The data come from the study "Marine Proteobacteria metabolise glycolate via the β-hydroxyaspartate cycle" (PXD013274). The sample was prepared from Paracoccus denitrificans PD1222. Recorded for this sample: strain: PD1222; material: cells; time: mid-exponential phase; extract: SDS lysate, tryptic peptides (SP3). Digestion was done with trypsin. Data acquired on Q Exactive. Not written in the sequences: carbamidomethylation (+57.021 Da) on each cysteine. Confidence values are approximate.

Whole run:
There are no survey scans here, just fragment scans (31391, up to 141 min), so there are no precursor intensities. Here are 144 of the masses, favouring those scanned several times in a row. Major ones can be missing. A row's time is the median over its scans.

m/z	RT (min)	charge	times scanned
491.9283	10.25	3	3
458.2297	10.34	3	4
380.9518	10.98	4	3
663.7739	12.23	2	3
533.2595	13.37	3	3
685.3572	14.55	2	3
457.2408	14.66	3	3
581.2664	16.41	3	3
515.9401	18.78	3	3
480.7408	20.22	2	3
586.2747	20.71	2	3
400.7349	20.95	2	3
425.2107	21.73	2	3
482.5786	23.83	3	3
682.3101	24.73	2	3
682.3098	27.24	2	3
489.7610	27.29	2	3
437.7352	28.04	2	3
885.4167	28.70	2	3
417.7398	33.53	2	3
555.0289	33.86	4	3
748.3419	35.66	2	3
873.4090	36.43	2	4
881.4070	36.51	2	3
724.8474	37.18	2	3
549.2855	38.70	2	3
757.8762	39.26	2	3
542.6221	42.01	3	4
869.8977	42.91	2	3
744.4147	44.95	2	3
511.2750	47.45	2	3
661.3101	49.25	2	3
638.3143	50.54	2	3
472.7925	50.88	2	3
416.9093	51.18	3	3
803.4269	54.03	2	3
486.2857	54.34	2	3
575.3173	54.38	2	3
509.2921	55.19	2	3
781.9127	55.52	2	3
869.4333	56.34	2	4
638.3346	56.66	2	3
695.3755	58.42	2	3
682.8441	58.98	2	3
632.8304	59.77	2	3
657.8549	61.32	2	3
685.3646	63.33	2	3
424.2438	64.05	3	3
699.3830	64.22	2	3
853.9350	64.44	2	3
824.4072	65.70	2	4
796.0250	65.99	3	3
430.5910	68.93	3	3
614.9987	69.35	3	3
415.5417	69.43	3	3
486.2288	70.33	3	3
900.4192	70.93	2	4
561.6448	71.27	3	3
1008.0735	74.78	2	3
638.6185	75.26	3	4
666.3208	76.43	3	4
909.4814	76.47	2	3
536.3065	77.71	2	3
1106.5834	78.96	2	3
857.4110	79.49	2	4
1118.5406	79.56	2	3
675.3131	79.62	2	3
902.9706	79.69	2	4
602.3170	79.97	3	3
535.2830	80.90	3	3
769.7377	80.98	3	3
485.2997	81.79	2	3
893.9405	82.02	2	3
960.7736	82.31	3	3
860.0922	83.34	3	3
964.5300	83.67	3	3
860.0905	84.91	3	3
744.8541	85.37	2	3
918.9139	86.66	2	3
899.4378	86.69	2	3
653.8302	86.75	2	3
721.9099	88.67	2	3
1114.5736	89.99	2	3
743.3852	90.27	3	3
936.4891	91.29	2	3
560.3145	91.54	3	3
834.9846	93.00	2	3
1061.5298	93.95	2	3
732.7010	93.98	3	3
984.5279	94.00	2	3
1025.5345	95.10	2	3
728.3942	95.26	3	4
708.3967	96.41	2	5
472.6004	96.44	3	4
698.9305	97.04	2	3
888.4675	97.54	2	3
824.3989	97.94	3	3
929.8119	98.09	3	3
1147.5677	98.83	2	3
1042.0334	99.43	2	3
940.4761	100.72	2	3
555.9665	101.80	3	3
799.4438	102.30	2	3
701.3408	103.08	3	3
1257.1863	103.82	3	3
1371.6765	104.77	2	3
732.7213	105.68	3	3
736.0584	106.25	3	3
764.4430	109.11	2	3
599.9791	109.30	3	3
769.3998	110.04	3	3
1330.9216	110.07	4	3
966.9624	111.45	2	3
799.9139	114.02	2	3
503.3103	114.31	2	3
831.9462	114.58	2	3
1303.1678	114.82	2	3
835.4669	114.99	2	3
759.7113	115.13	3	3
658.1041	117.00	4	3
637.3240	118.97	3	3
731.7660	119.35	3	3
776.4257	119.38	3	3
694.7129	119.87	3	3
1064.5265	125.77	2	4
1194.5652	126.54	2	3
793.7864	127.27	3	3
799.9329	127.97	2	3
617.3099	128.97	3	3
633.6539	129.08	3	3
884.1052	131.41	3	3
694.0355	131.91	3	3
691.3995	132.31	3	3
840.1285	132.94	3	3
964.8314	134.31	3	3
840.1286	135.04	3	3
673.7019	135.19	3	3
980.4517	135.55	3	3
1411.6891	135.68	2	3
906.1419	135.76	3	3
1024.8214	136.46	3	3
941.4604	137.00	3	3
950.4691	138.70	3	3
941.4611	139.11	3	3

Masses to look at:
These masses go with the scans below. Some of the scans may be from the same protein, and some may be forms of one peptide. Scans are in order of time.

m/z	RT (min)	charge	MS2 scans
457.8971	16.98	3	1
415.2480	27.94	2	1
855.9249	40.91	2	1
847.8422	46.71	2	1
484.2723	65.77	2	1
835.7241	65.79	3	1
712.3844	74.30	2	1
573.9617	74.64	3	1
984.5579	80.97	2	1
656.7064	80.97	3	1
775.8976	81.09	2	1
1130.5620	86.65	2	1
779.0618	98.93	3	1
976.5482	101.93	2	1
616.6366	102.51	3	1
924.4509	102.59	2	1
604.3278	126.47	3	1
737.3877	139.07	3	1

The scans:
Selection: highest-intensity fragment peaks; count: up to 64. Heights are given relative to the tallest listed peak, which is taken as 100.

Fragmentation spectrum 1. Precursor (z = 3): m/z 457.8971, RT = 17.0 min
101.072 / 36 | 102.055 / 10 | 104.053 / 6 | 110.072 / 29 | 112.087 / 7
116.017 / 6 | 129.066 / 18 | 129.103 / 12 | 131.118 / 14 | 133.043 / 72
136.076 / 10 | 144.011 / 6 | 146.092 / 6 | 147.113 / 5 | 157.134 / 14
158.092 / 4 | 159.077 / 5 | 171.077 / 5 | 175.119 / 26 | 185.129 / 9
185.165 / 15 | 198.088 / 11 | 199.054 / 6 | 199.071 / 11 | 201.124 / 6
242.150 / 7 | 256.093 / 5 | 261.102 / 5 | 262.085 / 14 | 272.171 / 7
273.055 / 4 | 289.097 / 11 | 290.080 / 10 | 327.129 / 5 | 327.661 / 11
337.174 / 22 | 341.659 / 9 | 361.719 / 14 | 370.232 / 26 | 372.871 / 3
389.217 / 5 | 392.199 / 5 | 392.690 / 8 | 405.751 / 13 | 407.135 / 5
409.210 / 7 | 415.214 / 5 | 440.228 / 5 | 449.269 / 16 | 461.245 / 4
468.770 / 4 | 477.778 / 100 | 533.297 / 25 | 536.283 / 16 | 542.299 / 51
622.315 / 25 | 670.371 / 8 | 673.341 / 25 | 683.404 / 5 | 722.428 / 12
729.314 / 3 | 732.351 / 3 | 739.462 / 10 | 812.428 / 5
Putative peptide: GACEGSAPTIRPR [99%]
From: Fervidolysin, Serine peptidase, MEROPS family S08A (Pden_0950, A1B0L7)
Peak annotations: 101.07 a2, 102.06 imm(E), 112.09 imm(R-NH3), 129.07 b2, 133.04 imm(C(cam)), 158.09 y1-NH3, 159.08 int SA, 175.12 y1, 261.10 a3, 262.09 int CE-CO, 272.17 y2, 289.10 b3, 290.08 int CE, 361.72 y6-NH3++, 370.23 y6++, 405.75 y7++, 415.21 y11+++, 449.27 y8++, 468.77 y9-H2O++, 477.78 y9++, 533.30 y10-H2O++, 542.30 y10++, 622.32 y11++, 722.43 y6-NH3, 739.46 y6

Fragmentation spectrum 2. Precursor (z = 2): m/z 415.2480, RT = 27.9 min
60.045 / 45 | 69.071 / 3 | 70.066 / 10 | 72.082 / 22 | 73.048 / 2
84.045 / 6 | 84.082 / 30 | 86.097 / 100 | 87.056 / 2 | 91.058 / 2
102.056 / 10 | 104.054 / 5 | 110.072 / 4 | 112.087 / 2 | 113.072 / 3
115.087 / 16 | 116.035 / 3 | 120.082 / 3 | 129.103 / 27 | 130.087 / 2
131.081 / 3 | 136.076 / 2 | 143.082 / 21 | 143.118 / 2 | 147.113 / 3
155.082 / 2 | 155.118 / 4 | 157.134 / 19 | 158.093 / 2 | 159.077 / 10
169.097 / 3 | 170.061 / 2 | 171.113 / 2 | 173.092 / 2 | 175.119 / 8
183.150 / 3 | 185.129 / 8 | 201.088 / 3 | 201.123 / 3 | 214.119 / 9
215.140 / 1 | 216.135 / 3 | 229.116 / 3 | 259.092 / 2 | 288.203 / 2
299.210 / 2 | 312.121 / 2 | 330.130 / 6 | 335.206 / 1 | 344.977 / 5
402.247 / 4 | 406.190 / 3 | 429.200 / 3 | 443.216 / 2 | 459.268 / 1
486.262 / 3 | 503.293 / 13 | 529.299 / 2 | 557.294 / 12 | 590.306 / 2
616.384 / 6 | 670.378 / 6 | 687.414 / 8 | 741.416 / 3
Putative peptide: AAALTLNR [95%]
From: Transcriptional regulator, GntR family (Pden_3573, A1B7Z7)
Peak annotations: 86.10 imm(L/I), 87.06 imm(N), 112.09 imm(R-NH3), 115.09 a2, 143.08 b2, 158.09 y1-NH3, 175.12 y1, 214.12 b3, 335.21 y6-H2O++, 402.25 y3, 503.29 y4, 616.38 y5, 687.41 y6

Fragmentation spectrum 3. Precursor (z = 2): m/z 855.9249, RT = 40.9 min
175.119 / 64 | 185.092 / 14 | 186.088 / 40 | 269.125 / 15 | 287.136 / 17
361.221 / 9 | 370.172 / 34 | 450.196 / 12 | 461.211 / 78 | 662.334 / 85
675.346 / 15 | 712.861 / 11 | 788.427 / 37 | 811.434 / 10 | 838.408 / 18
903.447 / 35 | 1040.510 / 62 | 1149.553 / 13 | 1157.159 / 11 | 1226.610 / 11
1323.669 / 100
Putative peptide: GQTTPSVHDLGQISDR [99%]
From: Transcriptional regulator, XRE family (Pden_4917, A1BBT3)
Peak annotations: 175.12 y1, 185.09 int PS, 186.09 b2, 269.13 b3-H2O, 287.14 b3, 370.17 b4-H2O, 662.33 y12++, 675.35 y6, 712.86 y13++, 788.43 y7, 903.45 y8, 1040.51 y9, 1226.61 y11, 1323.67 y12

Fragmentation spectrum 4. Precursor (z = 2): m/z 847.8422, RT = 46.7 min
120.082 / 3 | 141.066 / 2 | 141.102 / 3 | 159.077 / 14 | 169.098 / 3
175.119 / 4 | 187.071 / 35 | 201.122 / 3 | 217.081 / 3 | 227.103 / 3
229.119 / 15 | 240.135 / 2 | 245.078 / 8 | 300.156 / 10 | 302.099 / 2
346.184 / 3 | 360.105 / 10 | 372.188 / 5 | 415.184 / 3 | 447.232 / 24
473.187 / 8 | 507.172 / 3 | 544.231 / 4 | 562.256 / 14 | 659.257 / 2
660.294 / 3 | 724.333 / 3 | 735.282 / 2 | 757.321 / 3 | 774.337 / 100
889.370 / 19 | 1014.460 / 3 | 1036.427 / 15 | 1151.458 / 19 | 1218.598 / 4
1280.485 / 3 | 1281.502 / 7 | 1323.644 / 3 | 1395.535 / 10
Putative peptide: GELDEDFDPDDTGNR [99%]
From: Uncharacterized protein (Pden_0442, A1AZ62)
Peak annotations: 120.08 imm(F), 159.08 a2, 175.12 y1, 187.07 b2, 201.12 int LD-CO, 217.08 int DT, 229.12 int LD, 245.08 int DE, 300.16 b3, 346.18 y3, 360.11 int DED, 415.18 b4, 447.23 y4, 473.19 int LDED, 507.17 int DEDF, 544.23 b5, 562.26 y5, 659.26 b6, 757.32 y7-NH3, 774.34 y7, 889.37 y8, 1036.43 y9, 1151.46 y10, 1280.49 y11, 1395.54 y12

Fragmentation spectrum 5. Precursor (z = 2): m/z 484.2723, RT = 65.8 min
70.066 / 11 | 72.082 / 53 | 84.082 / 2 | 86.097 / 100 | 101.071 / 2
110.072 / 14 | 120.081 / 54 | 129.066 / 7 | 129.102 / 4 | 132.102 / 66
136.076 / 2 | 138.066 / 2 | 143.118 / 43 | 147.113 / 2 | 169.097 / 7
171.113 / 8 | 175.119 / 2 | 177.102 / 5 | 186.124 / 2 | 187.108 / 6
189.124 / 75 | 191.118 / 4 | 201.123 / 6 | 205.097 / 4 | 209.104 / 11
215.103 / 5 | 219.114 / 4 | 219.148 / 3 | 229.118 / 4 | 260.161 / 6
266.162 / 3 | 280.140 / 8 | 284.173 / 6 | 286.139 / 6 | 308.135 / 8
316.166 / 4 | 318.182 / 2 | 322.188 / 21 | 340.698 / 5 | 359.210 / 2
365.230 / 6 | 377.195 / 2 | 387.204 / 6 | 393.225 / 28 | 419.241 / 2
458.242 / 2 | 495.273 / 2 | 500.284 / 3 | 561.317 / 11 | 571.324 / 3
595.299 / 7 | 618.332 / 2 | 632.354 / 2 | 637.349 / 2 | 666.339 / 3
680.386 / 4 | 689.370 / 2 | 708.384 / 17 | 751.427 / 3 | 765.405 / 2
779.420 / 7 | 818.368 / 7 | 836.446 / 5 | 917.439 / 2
Putative peptide: IAHAPAFAGL [99%]
From: GCN5-related N-acetyltransferase (Pden_3695, A1B8B8)
Peak annotations: 70.07 imm(P), 86.10 imm(L/I), 101.07 int AG-CO, 110.07 imm(H), 120.08 imm(F), 129.07 int AG, 132.10 y1, 169.10 int AP, 171.11 y2-H2O, 189.12 y2, 191.12 int AF-CO, 209.10 int AH, 219.11 int AF, 260.16 y3, 280.14 int AHA, 316.17 int PAF, 322.19 b3, 365.23 a4, 377.20 int AHAP, 387.20 int APAF, 393.23 b4, 561.32 b6, 680.39 a7, 708.38 b7, 751.43 a8, 779.42 b8, 836.45 b9

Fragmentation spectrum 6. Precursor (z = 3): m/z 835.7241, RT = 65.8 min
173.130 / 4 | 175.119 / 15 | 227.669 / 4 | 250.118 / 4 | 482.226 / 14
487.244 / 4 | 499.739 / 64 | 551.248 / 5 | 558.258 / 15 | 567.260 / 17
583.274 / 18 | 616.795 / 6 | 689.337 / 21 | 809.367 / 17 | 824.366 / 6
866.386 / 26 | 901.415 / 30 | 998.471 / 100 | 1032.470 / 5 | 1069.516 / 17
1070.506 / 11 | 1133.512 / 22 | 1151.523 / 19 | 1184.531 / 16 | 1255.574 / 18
Putative peptide: TPEGPTPEGPSTVADAPPDNWVDR [98%]
From: 4-hydroxybenzoate octaprenyltransferase (ubiA, A1AZP3)
Peak annotations: 175.12 y1, 482.23 b5, 499.74 y8++, 583.27 b6, 689.34 y5, 809.37 b8, 866.39 b9, 901.42 y7, 998.47 y8, 1032.47 b11-H2O, 1069.52 y9, 1133.51 b12-H2O, 1151.52 b12, 1184.53 y10, 1255.57 y11

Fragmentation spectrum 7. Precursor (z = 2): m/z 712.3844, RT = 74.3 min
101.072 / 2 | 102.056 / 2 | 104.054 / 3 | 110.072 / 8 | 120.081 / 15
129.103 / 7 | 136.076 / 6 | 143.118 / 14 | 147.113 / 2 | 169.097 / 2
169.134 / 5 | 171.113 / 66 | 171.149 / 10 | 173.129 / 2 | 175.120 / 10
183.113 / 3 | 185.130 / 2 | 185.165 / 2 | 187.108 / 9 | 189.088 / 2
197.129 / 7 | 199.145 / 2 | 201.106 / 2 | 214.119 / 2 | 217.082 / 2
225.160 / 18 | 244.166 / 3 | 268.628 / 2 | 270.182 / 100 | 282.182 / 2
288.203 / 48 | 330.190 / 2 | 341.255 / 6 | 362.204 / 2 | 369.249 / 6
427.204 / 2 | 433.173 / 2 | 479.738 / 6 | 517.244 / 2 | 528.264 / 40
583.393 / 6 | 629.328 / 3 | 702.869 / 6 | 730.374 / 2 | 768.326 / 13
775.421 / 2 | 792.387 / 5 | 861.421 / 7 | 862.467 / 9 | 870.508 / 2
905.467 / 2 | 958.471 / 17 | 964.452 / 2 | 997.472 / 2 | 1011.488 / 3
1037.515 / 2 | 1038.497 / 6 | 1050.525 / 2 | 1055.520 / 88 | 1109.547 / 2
Putative peptide: AVVVPPMTPEDLR [99%]
From: Transcriptional regulator, GntR family (Pden_3573, A1B7Z7)
Peak annotations: 102.06 imm(E), 104.05 imm(M), 143.12 a2, 169.13 int VP-CO, 171.11 b2, 171.15 int VV-CO, 175.12 y1, 197.13 int VP, 199.15 int VV, 270.18 b3, 288.20 y2, 341.26 a4, 369.25 b4, 427.20 int PPMT, 479.74 y8++, 528.26 y9++, 629.33 y5, 730.37 y6, 861.42 y7, 958.47 y8, 1037.52 y9-H2O, 1038.50 y9-NH3, 1055.52 y9

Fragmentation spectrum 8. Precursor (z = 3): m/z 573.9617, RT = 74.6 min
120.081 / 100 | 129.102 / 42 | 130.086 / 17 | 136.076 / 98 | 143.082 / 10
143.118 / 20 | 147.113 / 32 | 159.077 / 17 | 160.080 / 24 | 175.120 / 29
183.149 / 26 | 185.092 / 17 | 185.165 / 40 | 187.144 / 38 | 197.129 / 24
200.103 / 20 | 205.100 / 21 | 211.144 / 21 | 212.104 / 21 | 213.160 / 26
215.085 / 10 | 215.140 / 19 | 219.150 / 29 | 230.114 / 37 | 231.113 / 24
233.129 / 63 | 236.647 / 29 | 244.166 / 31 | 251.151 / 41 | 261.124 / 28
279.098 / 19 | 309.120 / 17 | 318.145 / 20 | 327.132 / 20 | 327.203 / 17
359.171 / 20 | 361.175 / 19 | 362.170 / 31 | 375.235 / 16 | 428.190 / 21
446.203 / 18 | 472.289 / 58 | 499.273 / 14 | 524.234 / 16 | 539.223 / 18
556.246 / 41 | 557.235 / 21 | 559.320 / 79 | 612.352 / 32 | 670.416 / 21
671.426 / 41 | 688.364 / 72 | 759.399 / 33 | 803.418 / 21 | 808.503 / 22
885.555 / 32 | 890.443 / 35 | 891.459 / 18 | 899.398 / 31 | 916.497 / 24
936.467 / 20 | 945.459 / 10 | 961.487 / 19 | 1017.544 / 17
Putative peptide: LHFTLYDAAESPSLR [99%]
From: Transcriptional regulator, GntR family (Pden_3573, A1B7Z7)
Peak annotations: 120.08 imm(F), 136.08 imm(Y), 175.12 y1, 236.65 y4++, 251.15 b2, 375.24 y3, 472.29 y4, 499.27 b4, 559.32 y5, 612.35 b5, 688.36 y6, 759.40 y7, 890.44 b7, 945.46 y9, 961.49 b8

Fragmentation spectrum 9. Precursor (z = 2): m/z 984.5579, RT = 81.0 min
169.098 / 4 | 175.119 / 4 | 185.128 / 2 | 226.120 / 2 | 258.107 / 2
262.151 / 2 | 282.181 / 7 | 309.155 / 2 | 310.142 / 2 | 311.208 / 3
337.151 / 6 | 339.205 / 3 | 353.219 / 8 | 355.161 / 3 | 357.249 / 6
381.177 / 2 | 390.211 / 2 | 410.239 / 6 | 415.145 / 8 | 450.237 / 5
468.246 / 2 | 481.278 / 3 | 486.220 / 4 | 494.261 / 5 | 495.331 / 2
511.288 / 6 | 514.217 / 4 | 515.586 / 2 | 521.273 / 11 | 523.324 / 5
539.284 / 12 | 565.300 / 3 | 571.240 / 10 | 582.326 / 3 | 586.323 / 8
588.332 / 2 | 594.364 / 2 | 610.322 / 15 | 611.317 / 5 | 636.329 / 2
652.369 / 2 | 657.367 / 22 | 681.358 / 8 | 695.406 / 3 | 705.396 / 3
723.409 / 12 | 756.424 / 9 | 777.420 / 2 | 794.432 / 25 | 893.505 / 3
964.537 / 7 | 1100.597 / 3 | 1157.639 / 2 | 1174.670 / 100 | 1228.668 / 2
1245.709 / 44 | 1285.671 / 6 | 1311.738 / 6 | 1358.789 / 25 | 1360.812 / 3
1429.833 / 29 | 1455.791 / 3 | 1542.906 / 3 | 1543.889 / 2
Putative peptide: AEGPALALAPLAVHPAVQSR [99%]
From: GCN5-related N-acetyltransferase (Pden_3695, A1B8B8)
Peak annotations: 169.10 int PA, 175.12 y1, 185.13 int AL, 226.12 int GPA, 258.11 b3, 262.15 y2, 282.18 int PAL, 337.15 b4-H2O, 339.21 int GPAL, 353.22 int PALA, 355.16 b4, 390.21 y3, 511.29 a6, 521.27 b6-H2O, 539.28 b6, 582.33 a7, 610.32 b7, 657.37 y6, 695.41 a8, 705.40 b8-H2O, 723.41 b8, 794.43 b9, 893.51 y8, 964.54 y9, 1157.64 y11-NH3, 1174.67 b13, 1228.67 y12-NH3, 1245.71 y12, 1311.74 b14, 1358.79 y13, 1429.83 y14, 1542.91 y15

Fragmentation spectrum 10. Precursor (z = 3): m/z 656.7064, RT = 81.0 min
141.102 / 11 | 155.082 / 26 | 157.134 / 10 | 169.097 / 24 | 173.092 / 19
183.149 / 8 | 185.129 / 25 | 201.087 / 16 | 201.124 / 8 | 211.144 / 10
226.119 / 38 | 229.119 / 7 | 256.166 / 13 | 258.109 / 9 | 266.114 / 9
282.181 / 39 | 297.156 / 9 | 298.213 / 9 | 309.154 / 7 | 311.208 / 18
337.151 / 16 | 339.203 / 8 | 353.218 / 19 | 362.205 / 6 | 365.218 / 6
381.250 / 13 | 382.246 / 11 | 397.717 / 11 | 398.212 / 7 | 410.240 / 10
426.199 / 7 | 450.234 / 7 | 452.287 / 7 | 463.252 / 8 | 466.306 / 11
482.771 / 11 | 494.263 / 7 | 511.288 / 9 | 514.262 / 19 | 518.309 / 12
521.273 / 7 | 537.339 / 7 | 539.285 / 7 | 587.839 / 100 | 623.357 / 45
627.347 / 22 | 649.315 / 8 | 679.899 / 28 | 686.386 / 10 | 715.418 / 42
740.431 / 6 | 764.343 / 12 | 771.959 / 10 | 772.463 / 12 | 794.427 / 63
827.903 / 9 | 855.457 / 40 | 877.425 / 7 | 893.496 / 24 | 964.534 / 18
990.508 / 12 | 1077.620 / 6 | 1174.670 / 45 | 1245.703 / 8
Same neutral mass as scan 9, in a different charge state and at about the same time. Recurring here: that scan's b3, b6, y8, y9 and y12.
Putative peptide: AEGPALALAPLAVHPAVQSR [99%]
From: GCN5-related N-acetyltransferase (Pden_3695, A1B8B8)
Peak annotations: 141.10 int PA-CO, 155.08 int GP, 157.13 int AL-CO, 169.10 int PA, 173.09 a2, 183.15 int PL-CO, 185.13 int AL, 201.09 b2, 211.14 int PL, 226.12 int GPA, 256.17 int ALA, 258.11 b3, 282.18 int PAL, 298.21 int LAL, 337.15 b4-H2O, 339.20 int GPAL, 353.22 int PALA, 381.25 int PLAV, 397.72 y7++, 426.20 b5, 466.31 int PALAL, 482.77 y9++, 511.29 a6, 518.31 int PLAVH, 521.27 b6-H2O, 537.34 int PALALA, 539.29 b6, 587.84 y11++, 623.36 y12++, 679.90 y13++, 715.42 y14++, 771.96 y15++, 772.46 y15++ 13C, 893.50 y8, 964.53 y9, 1077.62 y10, 1245.70 y12

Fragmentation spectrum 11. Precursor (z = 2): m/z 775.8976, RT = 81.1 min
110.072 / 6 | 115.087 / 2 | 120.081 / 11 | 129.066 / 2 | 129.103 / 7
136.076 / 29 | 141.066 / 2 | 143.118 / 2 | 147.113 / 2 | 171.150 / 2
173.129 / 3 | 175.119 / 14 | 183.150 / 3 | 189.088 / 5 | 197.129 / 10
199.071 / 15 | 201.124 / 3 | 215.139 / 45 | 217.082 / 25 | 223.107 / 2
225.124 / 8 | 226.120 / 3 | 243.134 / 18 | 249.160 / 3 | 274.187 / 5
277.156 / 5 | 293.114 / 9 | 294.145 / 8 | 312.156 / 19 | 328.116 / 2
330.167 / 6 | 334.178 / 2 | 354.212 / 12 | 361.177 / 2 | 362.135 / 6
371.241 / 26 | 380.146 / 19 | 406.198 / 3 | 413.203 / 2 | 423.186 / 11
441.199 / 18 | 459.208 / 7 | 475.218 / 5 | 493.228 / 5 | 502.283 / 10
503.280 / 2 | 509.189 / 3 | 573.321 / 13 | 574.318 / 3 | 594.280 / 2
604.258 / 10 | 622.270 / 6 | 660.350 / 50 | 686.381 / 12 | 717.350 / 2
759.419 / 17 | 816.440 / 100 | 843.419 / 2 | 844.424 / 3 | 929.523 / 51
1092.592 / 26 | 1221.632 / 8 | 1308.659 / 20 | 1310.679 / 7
Putative peptide: ELSEYLGVSAMPVR [99%]
From: Transcriptional regulator, GntR family (Pden_3573, A1B7Z7)
Peak annotations: 136.08 imm(Y), 173.13 int LS-CO, 175.12 y1, 189.09 int SE-CO, 197.13 int PV, 199.07 int SE-H2O, 201.12 int LS, 215.14 a2, 217.08 int SE, 225.12 b2-H2O, 243.13 b2, 249.16 int YL-CO, 274.19 y2, 277.16 int YL, 293.11 int EY, 312.16 b3-H2O, 330.17 b3, 334.18 int YLG, 354.21 y3-NH3, 362.14 int SEY-H2O, 371.24 y3, 380.15 int SEY, 406.20 int EYL, 441.20 b4-H2O, 459.21 b4, 493.23 int LSEY, 502.28 y4, 573.32 y5, 594.28 a5, 604.26 b5-H2O, 622.27 b5, 660.35 y6, 717.35 b6-H2O, 759.42 y7, 816.44 y8, 929.52 y9, 1092.59 y10, 1221.63 y11, 1308.66 y12

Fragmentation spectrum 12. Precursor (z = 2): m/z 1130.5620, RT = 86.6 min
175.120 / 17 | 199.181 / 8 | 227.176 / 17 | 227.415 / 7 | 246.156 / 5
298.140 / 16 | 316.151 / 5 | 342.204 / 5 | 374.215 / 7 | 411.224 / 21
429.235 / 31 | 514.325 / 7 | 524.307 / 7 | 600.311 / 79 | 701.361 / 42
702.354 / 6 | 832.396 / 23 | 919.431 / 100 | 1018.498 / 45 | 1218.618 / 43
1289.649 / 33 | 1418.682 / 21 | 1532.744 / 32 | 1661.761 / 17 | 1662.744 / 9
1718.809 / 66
Putative peptide: LLDSIGENEASLVSMTPEQAR [99%]
From: Fervidolysin, Serine peptidase, MEROPS family S08A (Pden_0950, A1B0L7)
Peak annotations: 175.12 y1, 199.18 a2, 227.18 b2, 246.16 y2, 298.14 int LDS-H2O, 316.15 int LDS, 342.20 b3, 374.22 y3, 411.22 b4-H2O, 429.24 b4, 524.31 b5-H2O, 600.31 y5, 701.36 y6, 832.40 y7, 919.43 y8, 1018.50 y9, 1218.62 y11, 1289.65 y12, 1418.68 y13, 1532.74 y14, 1661.76 y15, 1718.81 y16

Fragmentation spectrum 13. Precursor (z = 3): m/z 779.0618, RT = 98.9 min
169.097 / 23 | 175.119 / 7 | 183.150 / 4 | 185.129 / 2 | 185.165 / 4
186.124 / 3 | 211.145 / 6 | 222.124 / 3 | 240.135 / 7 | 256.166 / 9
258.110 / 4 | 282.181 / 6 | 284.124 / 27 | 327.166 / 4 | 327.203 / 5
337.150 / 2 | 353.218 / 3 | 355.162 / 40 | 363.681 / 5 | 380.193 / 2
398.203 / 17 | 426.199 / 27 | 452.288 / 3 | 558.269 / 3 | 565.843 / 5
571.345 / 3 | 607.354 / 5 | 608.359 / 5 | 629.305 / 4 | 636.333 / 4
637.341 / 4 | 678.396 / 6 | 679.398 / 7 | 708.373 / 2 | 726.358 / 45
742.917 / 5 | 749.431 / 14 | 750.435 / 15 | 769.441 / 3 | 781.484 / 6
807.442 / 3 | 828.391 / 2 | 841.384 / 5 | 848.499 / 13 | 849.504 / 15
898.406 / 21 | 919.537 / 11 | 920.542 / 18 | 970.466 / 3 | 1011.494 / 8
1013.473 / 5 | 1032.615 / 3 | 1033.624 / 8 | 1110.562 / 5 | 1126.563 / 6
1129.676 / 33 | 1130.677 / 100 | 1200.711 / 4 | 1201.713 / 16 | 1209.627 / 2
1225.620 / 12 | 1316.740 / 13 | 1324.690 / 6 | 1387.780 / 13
Putative peptide: AALAAFDDHTIVVLGDPAYYGR [99%]
From: GCN5-related N-acetyltransferase (Pden_3695, A1B8B8)
Peak annotations: 175.12 y1, 256.17 b3, 284.12 int DPA, 327.20 b4, 363.68 y6++, 558.27 y4, 629.31 y5, 726.36 y6, 841.38 y7, 898.41 y8, 1011.49 y9, 1013.47 b10, 1110.56 y10, 1126.56 b11, 1209.63 y11, 1225.62 b12, 1324.69 b13
Probable second peptide in the scan: APADAPLAVAAGYIVR [z=2] - 169.10 b2, 240.14 b3, 355.16 b4, 426.20 b5, 607.35 y5, 636.33 b7, 678.40 y6, 749.43 y7, 848.50 y8, 919.54 y9, 1032.62 y10, 1129.68 y11, 1200.71 y12

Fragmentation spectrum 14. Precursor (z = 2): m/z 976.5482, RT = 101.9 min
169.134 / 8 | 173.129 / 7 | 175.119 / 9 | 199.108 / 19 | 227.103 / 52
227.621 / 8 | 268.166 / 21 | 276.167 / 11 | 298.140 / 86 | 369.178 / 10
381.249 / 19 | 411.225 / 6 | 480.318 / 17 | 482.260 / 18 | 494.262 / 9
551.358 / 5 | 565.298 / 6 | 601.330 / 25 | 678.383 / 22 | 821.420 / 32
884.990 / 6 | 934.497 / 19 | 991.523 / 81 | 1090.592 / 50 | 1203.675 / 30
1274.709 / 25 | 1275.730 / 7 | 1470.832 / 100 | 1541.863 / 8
Putative peptide: LAPEAPVALVGIGYPVETR [99%]
From: Diacylglycerol O-acyltransferase (Pden_2674, A1B5G7)
Peak annotations: 175.12 y1, 199.11 int PE-CO, 227.10 int PE, 268.17 int APV, 276.17 y2, 298.14 int APE, 369.18 int APEA, 381.25 int PVAL, 411.23 b4, 480.32 int PVALV, 482.26 b5, 494.26 int PEAPV, 565.30 int PEAPVA, 601.33 y5, 678.38 b7, 821.42 y7, 934.50 y8, 991.52 y9, 1090.59 y10, 1203.68 y11, 1274.71 y12, 1470.83 y14, 1541.86 y15

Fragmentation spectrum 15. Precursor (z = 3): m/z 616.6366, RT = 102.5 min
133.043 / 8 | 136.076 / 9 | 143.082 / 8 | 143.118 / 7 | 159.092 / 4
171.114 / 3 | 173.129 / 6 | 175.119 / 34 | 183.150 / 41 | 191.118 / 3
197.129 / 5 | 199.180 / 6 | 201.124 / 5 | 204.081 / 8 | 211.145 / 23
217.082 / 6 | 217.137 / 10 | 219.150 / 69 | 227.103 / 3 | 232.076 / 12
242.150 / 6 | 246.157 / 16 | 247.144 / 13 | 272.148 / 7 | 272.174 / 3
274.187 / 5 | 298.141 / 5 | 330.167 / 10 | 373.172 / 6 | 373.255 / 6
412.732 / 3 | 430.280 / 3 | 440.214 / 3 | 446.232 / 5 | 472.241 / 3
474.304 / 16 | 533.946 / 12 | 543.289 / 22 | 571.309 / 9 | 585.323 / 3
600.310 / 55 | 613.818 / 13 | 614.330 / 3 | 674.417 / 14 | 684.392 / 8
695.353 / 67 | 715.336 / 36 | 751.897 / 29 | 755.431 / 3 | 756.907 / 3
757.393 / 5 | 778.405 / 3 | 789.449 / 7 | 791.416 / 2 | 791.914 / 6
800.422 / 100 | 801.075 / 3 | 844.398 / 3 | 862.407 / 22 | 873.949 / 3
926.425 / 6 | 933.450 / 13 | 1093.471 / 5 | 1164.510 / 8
Putative peptide: AAVSELLACAFDGPAEAR [99%]
From: GCN5-related N-acetyltransferase (Pden_3695, A1B8B8)
Peak annotations: 133.04 imm(C(cam)), 143.08 b2, 175.12 y1, 242.15 b3, 246.16 y2, 272.15 y5++, 298.14 int PAE, 330.17 int SEL, 440.21 b5-H2O, 446.23 y4, 543.29 y5, 571.31 b6, 600.31 y6, 684.39 b7, 715.34 y7, 755.43 b8, 844.40 y8-H2O, 862.41 y8, 933.45 y9, 1093.47 y10, 1164.51 y11

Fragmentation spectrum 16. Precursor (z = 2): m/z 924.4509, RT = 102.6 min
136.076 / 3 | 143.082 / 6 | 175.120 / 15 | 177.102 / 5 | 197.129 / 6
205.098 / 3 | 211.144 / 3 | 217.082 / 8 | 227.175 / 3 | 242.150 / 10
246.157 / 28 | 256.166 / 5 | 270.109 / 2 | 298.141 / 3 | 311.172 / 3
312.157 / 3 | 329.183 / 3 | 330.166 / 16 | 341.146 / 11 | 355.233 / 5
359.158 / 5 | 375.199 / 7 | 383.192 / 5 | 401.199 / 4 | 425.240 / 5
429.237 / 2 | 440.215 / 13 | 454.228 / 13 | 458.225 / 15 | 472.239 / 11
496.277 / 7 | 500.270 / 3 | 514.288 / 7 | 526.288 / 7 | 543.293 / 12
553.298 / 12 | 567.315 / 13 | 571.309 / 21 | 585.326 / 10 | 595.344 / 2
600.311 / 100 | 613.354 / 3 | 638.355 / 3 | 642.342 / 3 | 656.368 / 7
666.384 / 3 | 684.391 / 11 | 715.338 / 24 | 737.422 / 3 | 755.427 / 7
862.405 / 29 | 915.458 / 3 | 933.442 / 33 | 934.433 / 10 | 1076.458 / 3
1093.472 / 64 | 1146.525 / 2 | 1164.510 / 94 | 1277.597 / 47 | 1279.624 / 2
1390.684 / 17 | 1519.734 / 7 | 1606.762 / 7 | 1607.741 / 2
The same neutral mass as scan 15, in a different charge state and at about the same time. The peaks in common include scan 15's y2, y5, y6, y7, y8, y9, y10 and y11.
Putative peptide: AAVSELLACAFDGPAEAR [99%]
From: GCN5-related N-acetyltransferase (Pden_3695, A1B8B8)
Peak annotations: 143.08 b2, 175.12 y1, 217.08 int SE, 227.18 int LL, 242.15 b3, 246.16 y2, 270.11 int DGP, 298.14 int PAE, 311.17 b4-H2O, 312.16 int SEL-H2O, 329.18 b4, 330.17 int SEL, 341.15 int DGPA, 375.20 y3, 429.24 int VSEL, 440.22 b5-H2O, 458.23 b5, 543.29 y5, 553.30 b6-H2O, 571.31 b6, 600.31 y6, 666.38 b7-H2O, 684.39 b7, 715.34 y7, 737.42 b8-H2O, 755.43 b8, 862.41 y8, 915.46 b9, 933.44 y9, 1076.46 y10-NH3, 1093.47 y10, 1164.51 y11, 1277.60 y12, 1390.68 y13, 1519.73 y14, 1606.76 y15

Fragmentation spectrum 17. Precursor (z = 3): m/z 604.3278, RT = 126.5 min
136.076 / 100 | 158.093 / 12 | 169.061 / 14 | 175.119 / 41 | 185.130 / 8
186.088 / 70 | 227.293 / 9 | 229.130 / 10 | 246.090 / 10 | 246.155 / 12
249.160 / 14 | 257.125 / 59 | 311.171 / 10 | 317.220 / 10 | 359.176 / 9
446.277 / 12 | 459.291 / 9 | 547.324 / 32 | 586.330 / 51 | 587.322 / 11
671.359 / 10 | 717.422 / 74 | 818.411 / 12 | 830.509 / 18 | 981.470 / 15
Putative peptide: ANAVYEGLYLLGTSIAR [90%]
From: Argininosuccinate synthase (argG, A1AZB7)
Peak annotations: 136.08 imm(Y), 158.09 a2, 169.06 b2-NH3, 175.12 y1, 185.13 int IA, 186.09 b2, 229.13 a3, 246.16 y2, 257.13 b3, 446.28 y4, 547.32 y5, 586.33 y6-H2O, 587.32 y6-NH3, 717.42 y7, 818.41 b8, 830.51 y8, 981.47 b9

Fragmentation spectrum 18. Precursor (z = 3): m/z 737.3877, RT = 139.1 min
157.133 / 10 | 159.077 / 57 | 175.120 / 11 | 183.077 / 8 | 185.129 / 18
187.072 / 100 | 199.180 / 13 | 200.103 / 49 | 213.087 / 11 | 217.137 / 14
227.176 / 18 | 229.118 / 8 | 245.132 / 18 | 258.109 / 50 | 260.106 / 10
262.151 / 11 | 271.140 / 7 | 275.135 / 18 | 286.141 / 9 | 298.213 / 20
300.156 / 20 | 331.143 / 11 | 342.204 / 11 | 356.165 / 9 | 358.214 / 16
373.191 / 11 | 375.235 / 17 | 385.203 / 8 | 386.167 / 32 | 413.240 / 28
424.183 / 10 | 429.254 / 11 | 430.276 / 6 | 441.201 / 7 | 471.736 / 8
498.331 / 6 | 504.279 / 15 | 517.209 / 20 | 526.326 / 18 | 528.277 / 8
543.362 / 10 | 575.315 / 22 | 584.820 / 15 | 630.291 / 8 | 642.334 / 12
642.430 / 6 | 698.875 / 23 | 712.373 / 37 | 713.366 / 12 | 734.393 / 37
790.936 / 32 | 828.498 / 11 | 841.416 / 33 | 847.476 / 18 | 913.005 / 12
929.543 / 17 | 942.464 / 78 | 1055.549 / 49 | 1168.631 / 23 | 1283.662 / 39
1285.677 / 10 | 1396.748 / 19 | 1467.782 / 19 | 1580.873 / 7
Putative peptide: DAAQMLLALDLLTEHAELSR [99%]
From: GCN5-related N-acetyltransferase (Pden_3695, A1B8B8)
Peak annotations: 157.13 int LA-CO, 159.08 a2, 175.12 y1, 185.13 int LA, 187.07 b2, 199.18 int LL-CO, 200.10 int AQ, 217.14 int ML-CO, 227.18 int LL, 229.12 int LD, 245.13 int ML, 258.11 b3, 260.11 int QM, 262.15 y2, 271.14 int AAQ, 298.21 int LLA, 300.16 int ALD, 331.14 int AQM, 342.20 int LDL, 358.21 int MLL, 373.19 int QML, 375.24 y3, 386.17 b4, 413.24 int LALD, 429.25 int MLLA, 471.74 y8++, 504.28 y4, 517.21 b5, 528.28 y9++, 575.32 y5, 584.82 y10++, 630.29 b6, 642.33 y11++, 698.88 y12++, 712.37 y6, 734.39 y13++, 790.94 y14++, 841.42 y7, 847.48 y15++, 913.01 y16++, 942.46 y8, 1055.55 y9, 1168.63 y10, 1283.66 y11, 1396.75 y12, 1467.78 y13, 1580.87 y14

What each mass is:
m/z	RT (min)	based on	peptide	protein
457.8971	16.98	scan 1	GACEGSAPTIRPR	Fervidolysin, Serine peptidase, MEROPS family S08A (A1B0L7)
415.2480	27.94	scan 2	AAALTLNR	Transcriptional regulator, GntR family (A1B7Z7)
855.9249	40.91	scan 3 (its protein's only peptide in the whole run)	GQTTPSVHDLGQISDR	Transcriptional regulator, XRE family (A1BBT3) (rests on one peptide)
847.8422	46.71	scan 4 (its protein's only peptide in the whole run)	GELDEDFDPDDTGNR	Uncharacterized protein (A1AZ62) (rests on one peptide)
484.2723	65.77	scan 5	IAHAPAFAGL	GCN5-related N-acetyltransferase (A1B8B8)
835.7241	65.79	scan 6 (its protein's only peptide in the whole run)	TPEGPTPEGPSTVADAPPDNWVDR	ubiA (rests on one peptide)
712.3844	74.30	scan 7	AVVVPPMTPEDLR	Transcriptional regulator, GntR family (A1B7Z7)
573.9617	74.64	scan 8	LHFTLYDAAESPSLR	Transcriptional regulator, GntR family (A1B7Z7)
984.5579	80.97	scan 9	AEGPALALAPLAVHPAVQSR	GCN5-related N-acetyltransferase (A1B8B8)
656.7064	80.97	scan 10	AEGPALALAPLAVHPAVQSR	GCN5-related N-acetyltransferase (A1B8B8)
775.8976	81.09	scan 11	ELSEYLGVSAMPVR	Transcriptional regulator, GntR family (A1B7Z7)
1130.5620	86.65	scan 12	LLDSIGENEASLVSMTPEQAR	Fervidolysin, Serine peptidase, MEROPS family S08A (A1B0L7)
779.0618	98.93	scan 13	AALAAFDDHTIVVLGDPAYYGR	GCN5-related N-acetyltransferase (A1B8B8)
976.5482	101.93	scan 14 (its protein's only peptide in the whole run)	LAPEAPVALVGIGYPVETR	Diacylglycerol O-acyltransferase (A1B5G7) (rests on one peptide)
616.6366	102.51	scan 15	AAVSELLACAFDGPAEAR	GCN5-related N-acetyltransferase (A1B8B8)
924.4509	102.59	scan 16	AAVSELLACAFDGPAEAR	GCN5-related N-acetyltransferase (A1B8B8)
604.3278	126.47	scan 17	ANAVYEGLYLLGTSIAR	argG
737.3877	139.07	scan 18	DAAQMLLALDLLTEHAELSR	GCN5-related N-acetyltransferase (A1B8B8)

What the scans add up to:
- Scans 1 and 12: 2 peptides of Fervidolysin, Serine peptidase, MEROPS family S08A (Pden_0950, A1B0L7). These scans cover residues 53-65 and 78-98 of its 517 residues.
- Scans 2, 7, 8 and 11: 4 peptides of Transcriptional regulator, GntR family (Pden_3573, A1B7Z7). These scans cover residues 48-61, 80-92, 138-145 and 147-161 of its 237 residues.
- Scans 5, 9, 10, 13, 15, 16 and 18: 5 peptides of GCN5-related N-acetyltransferase (Pden_3695, A1B8B8). These scans cover residues 39-58, 130-147, 181-200, 209-230 and 260-269 of its 269 residues.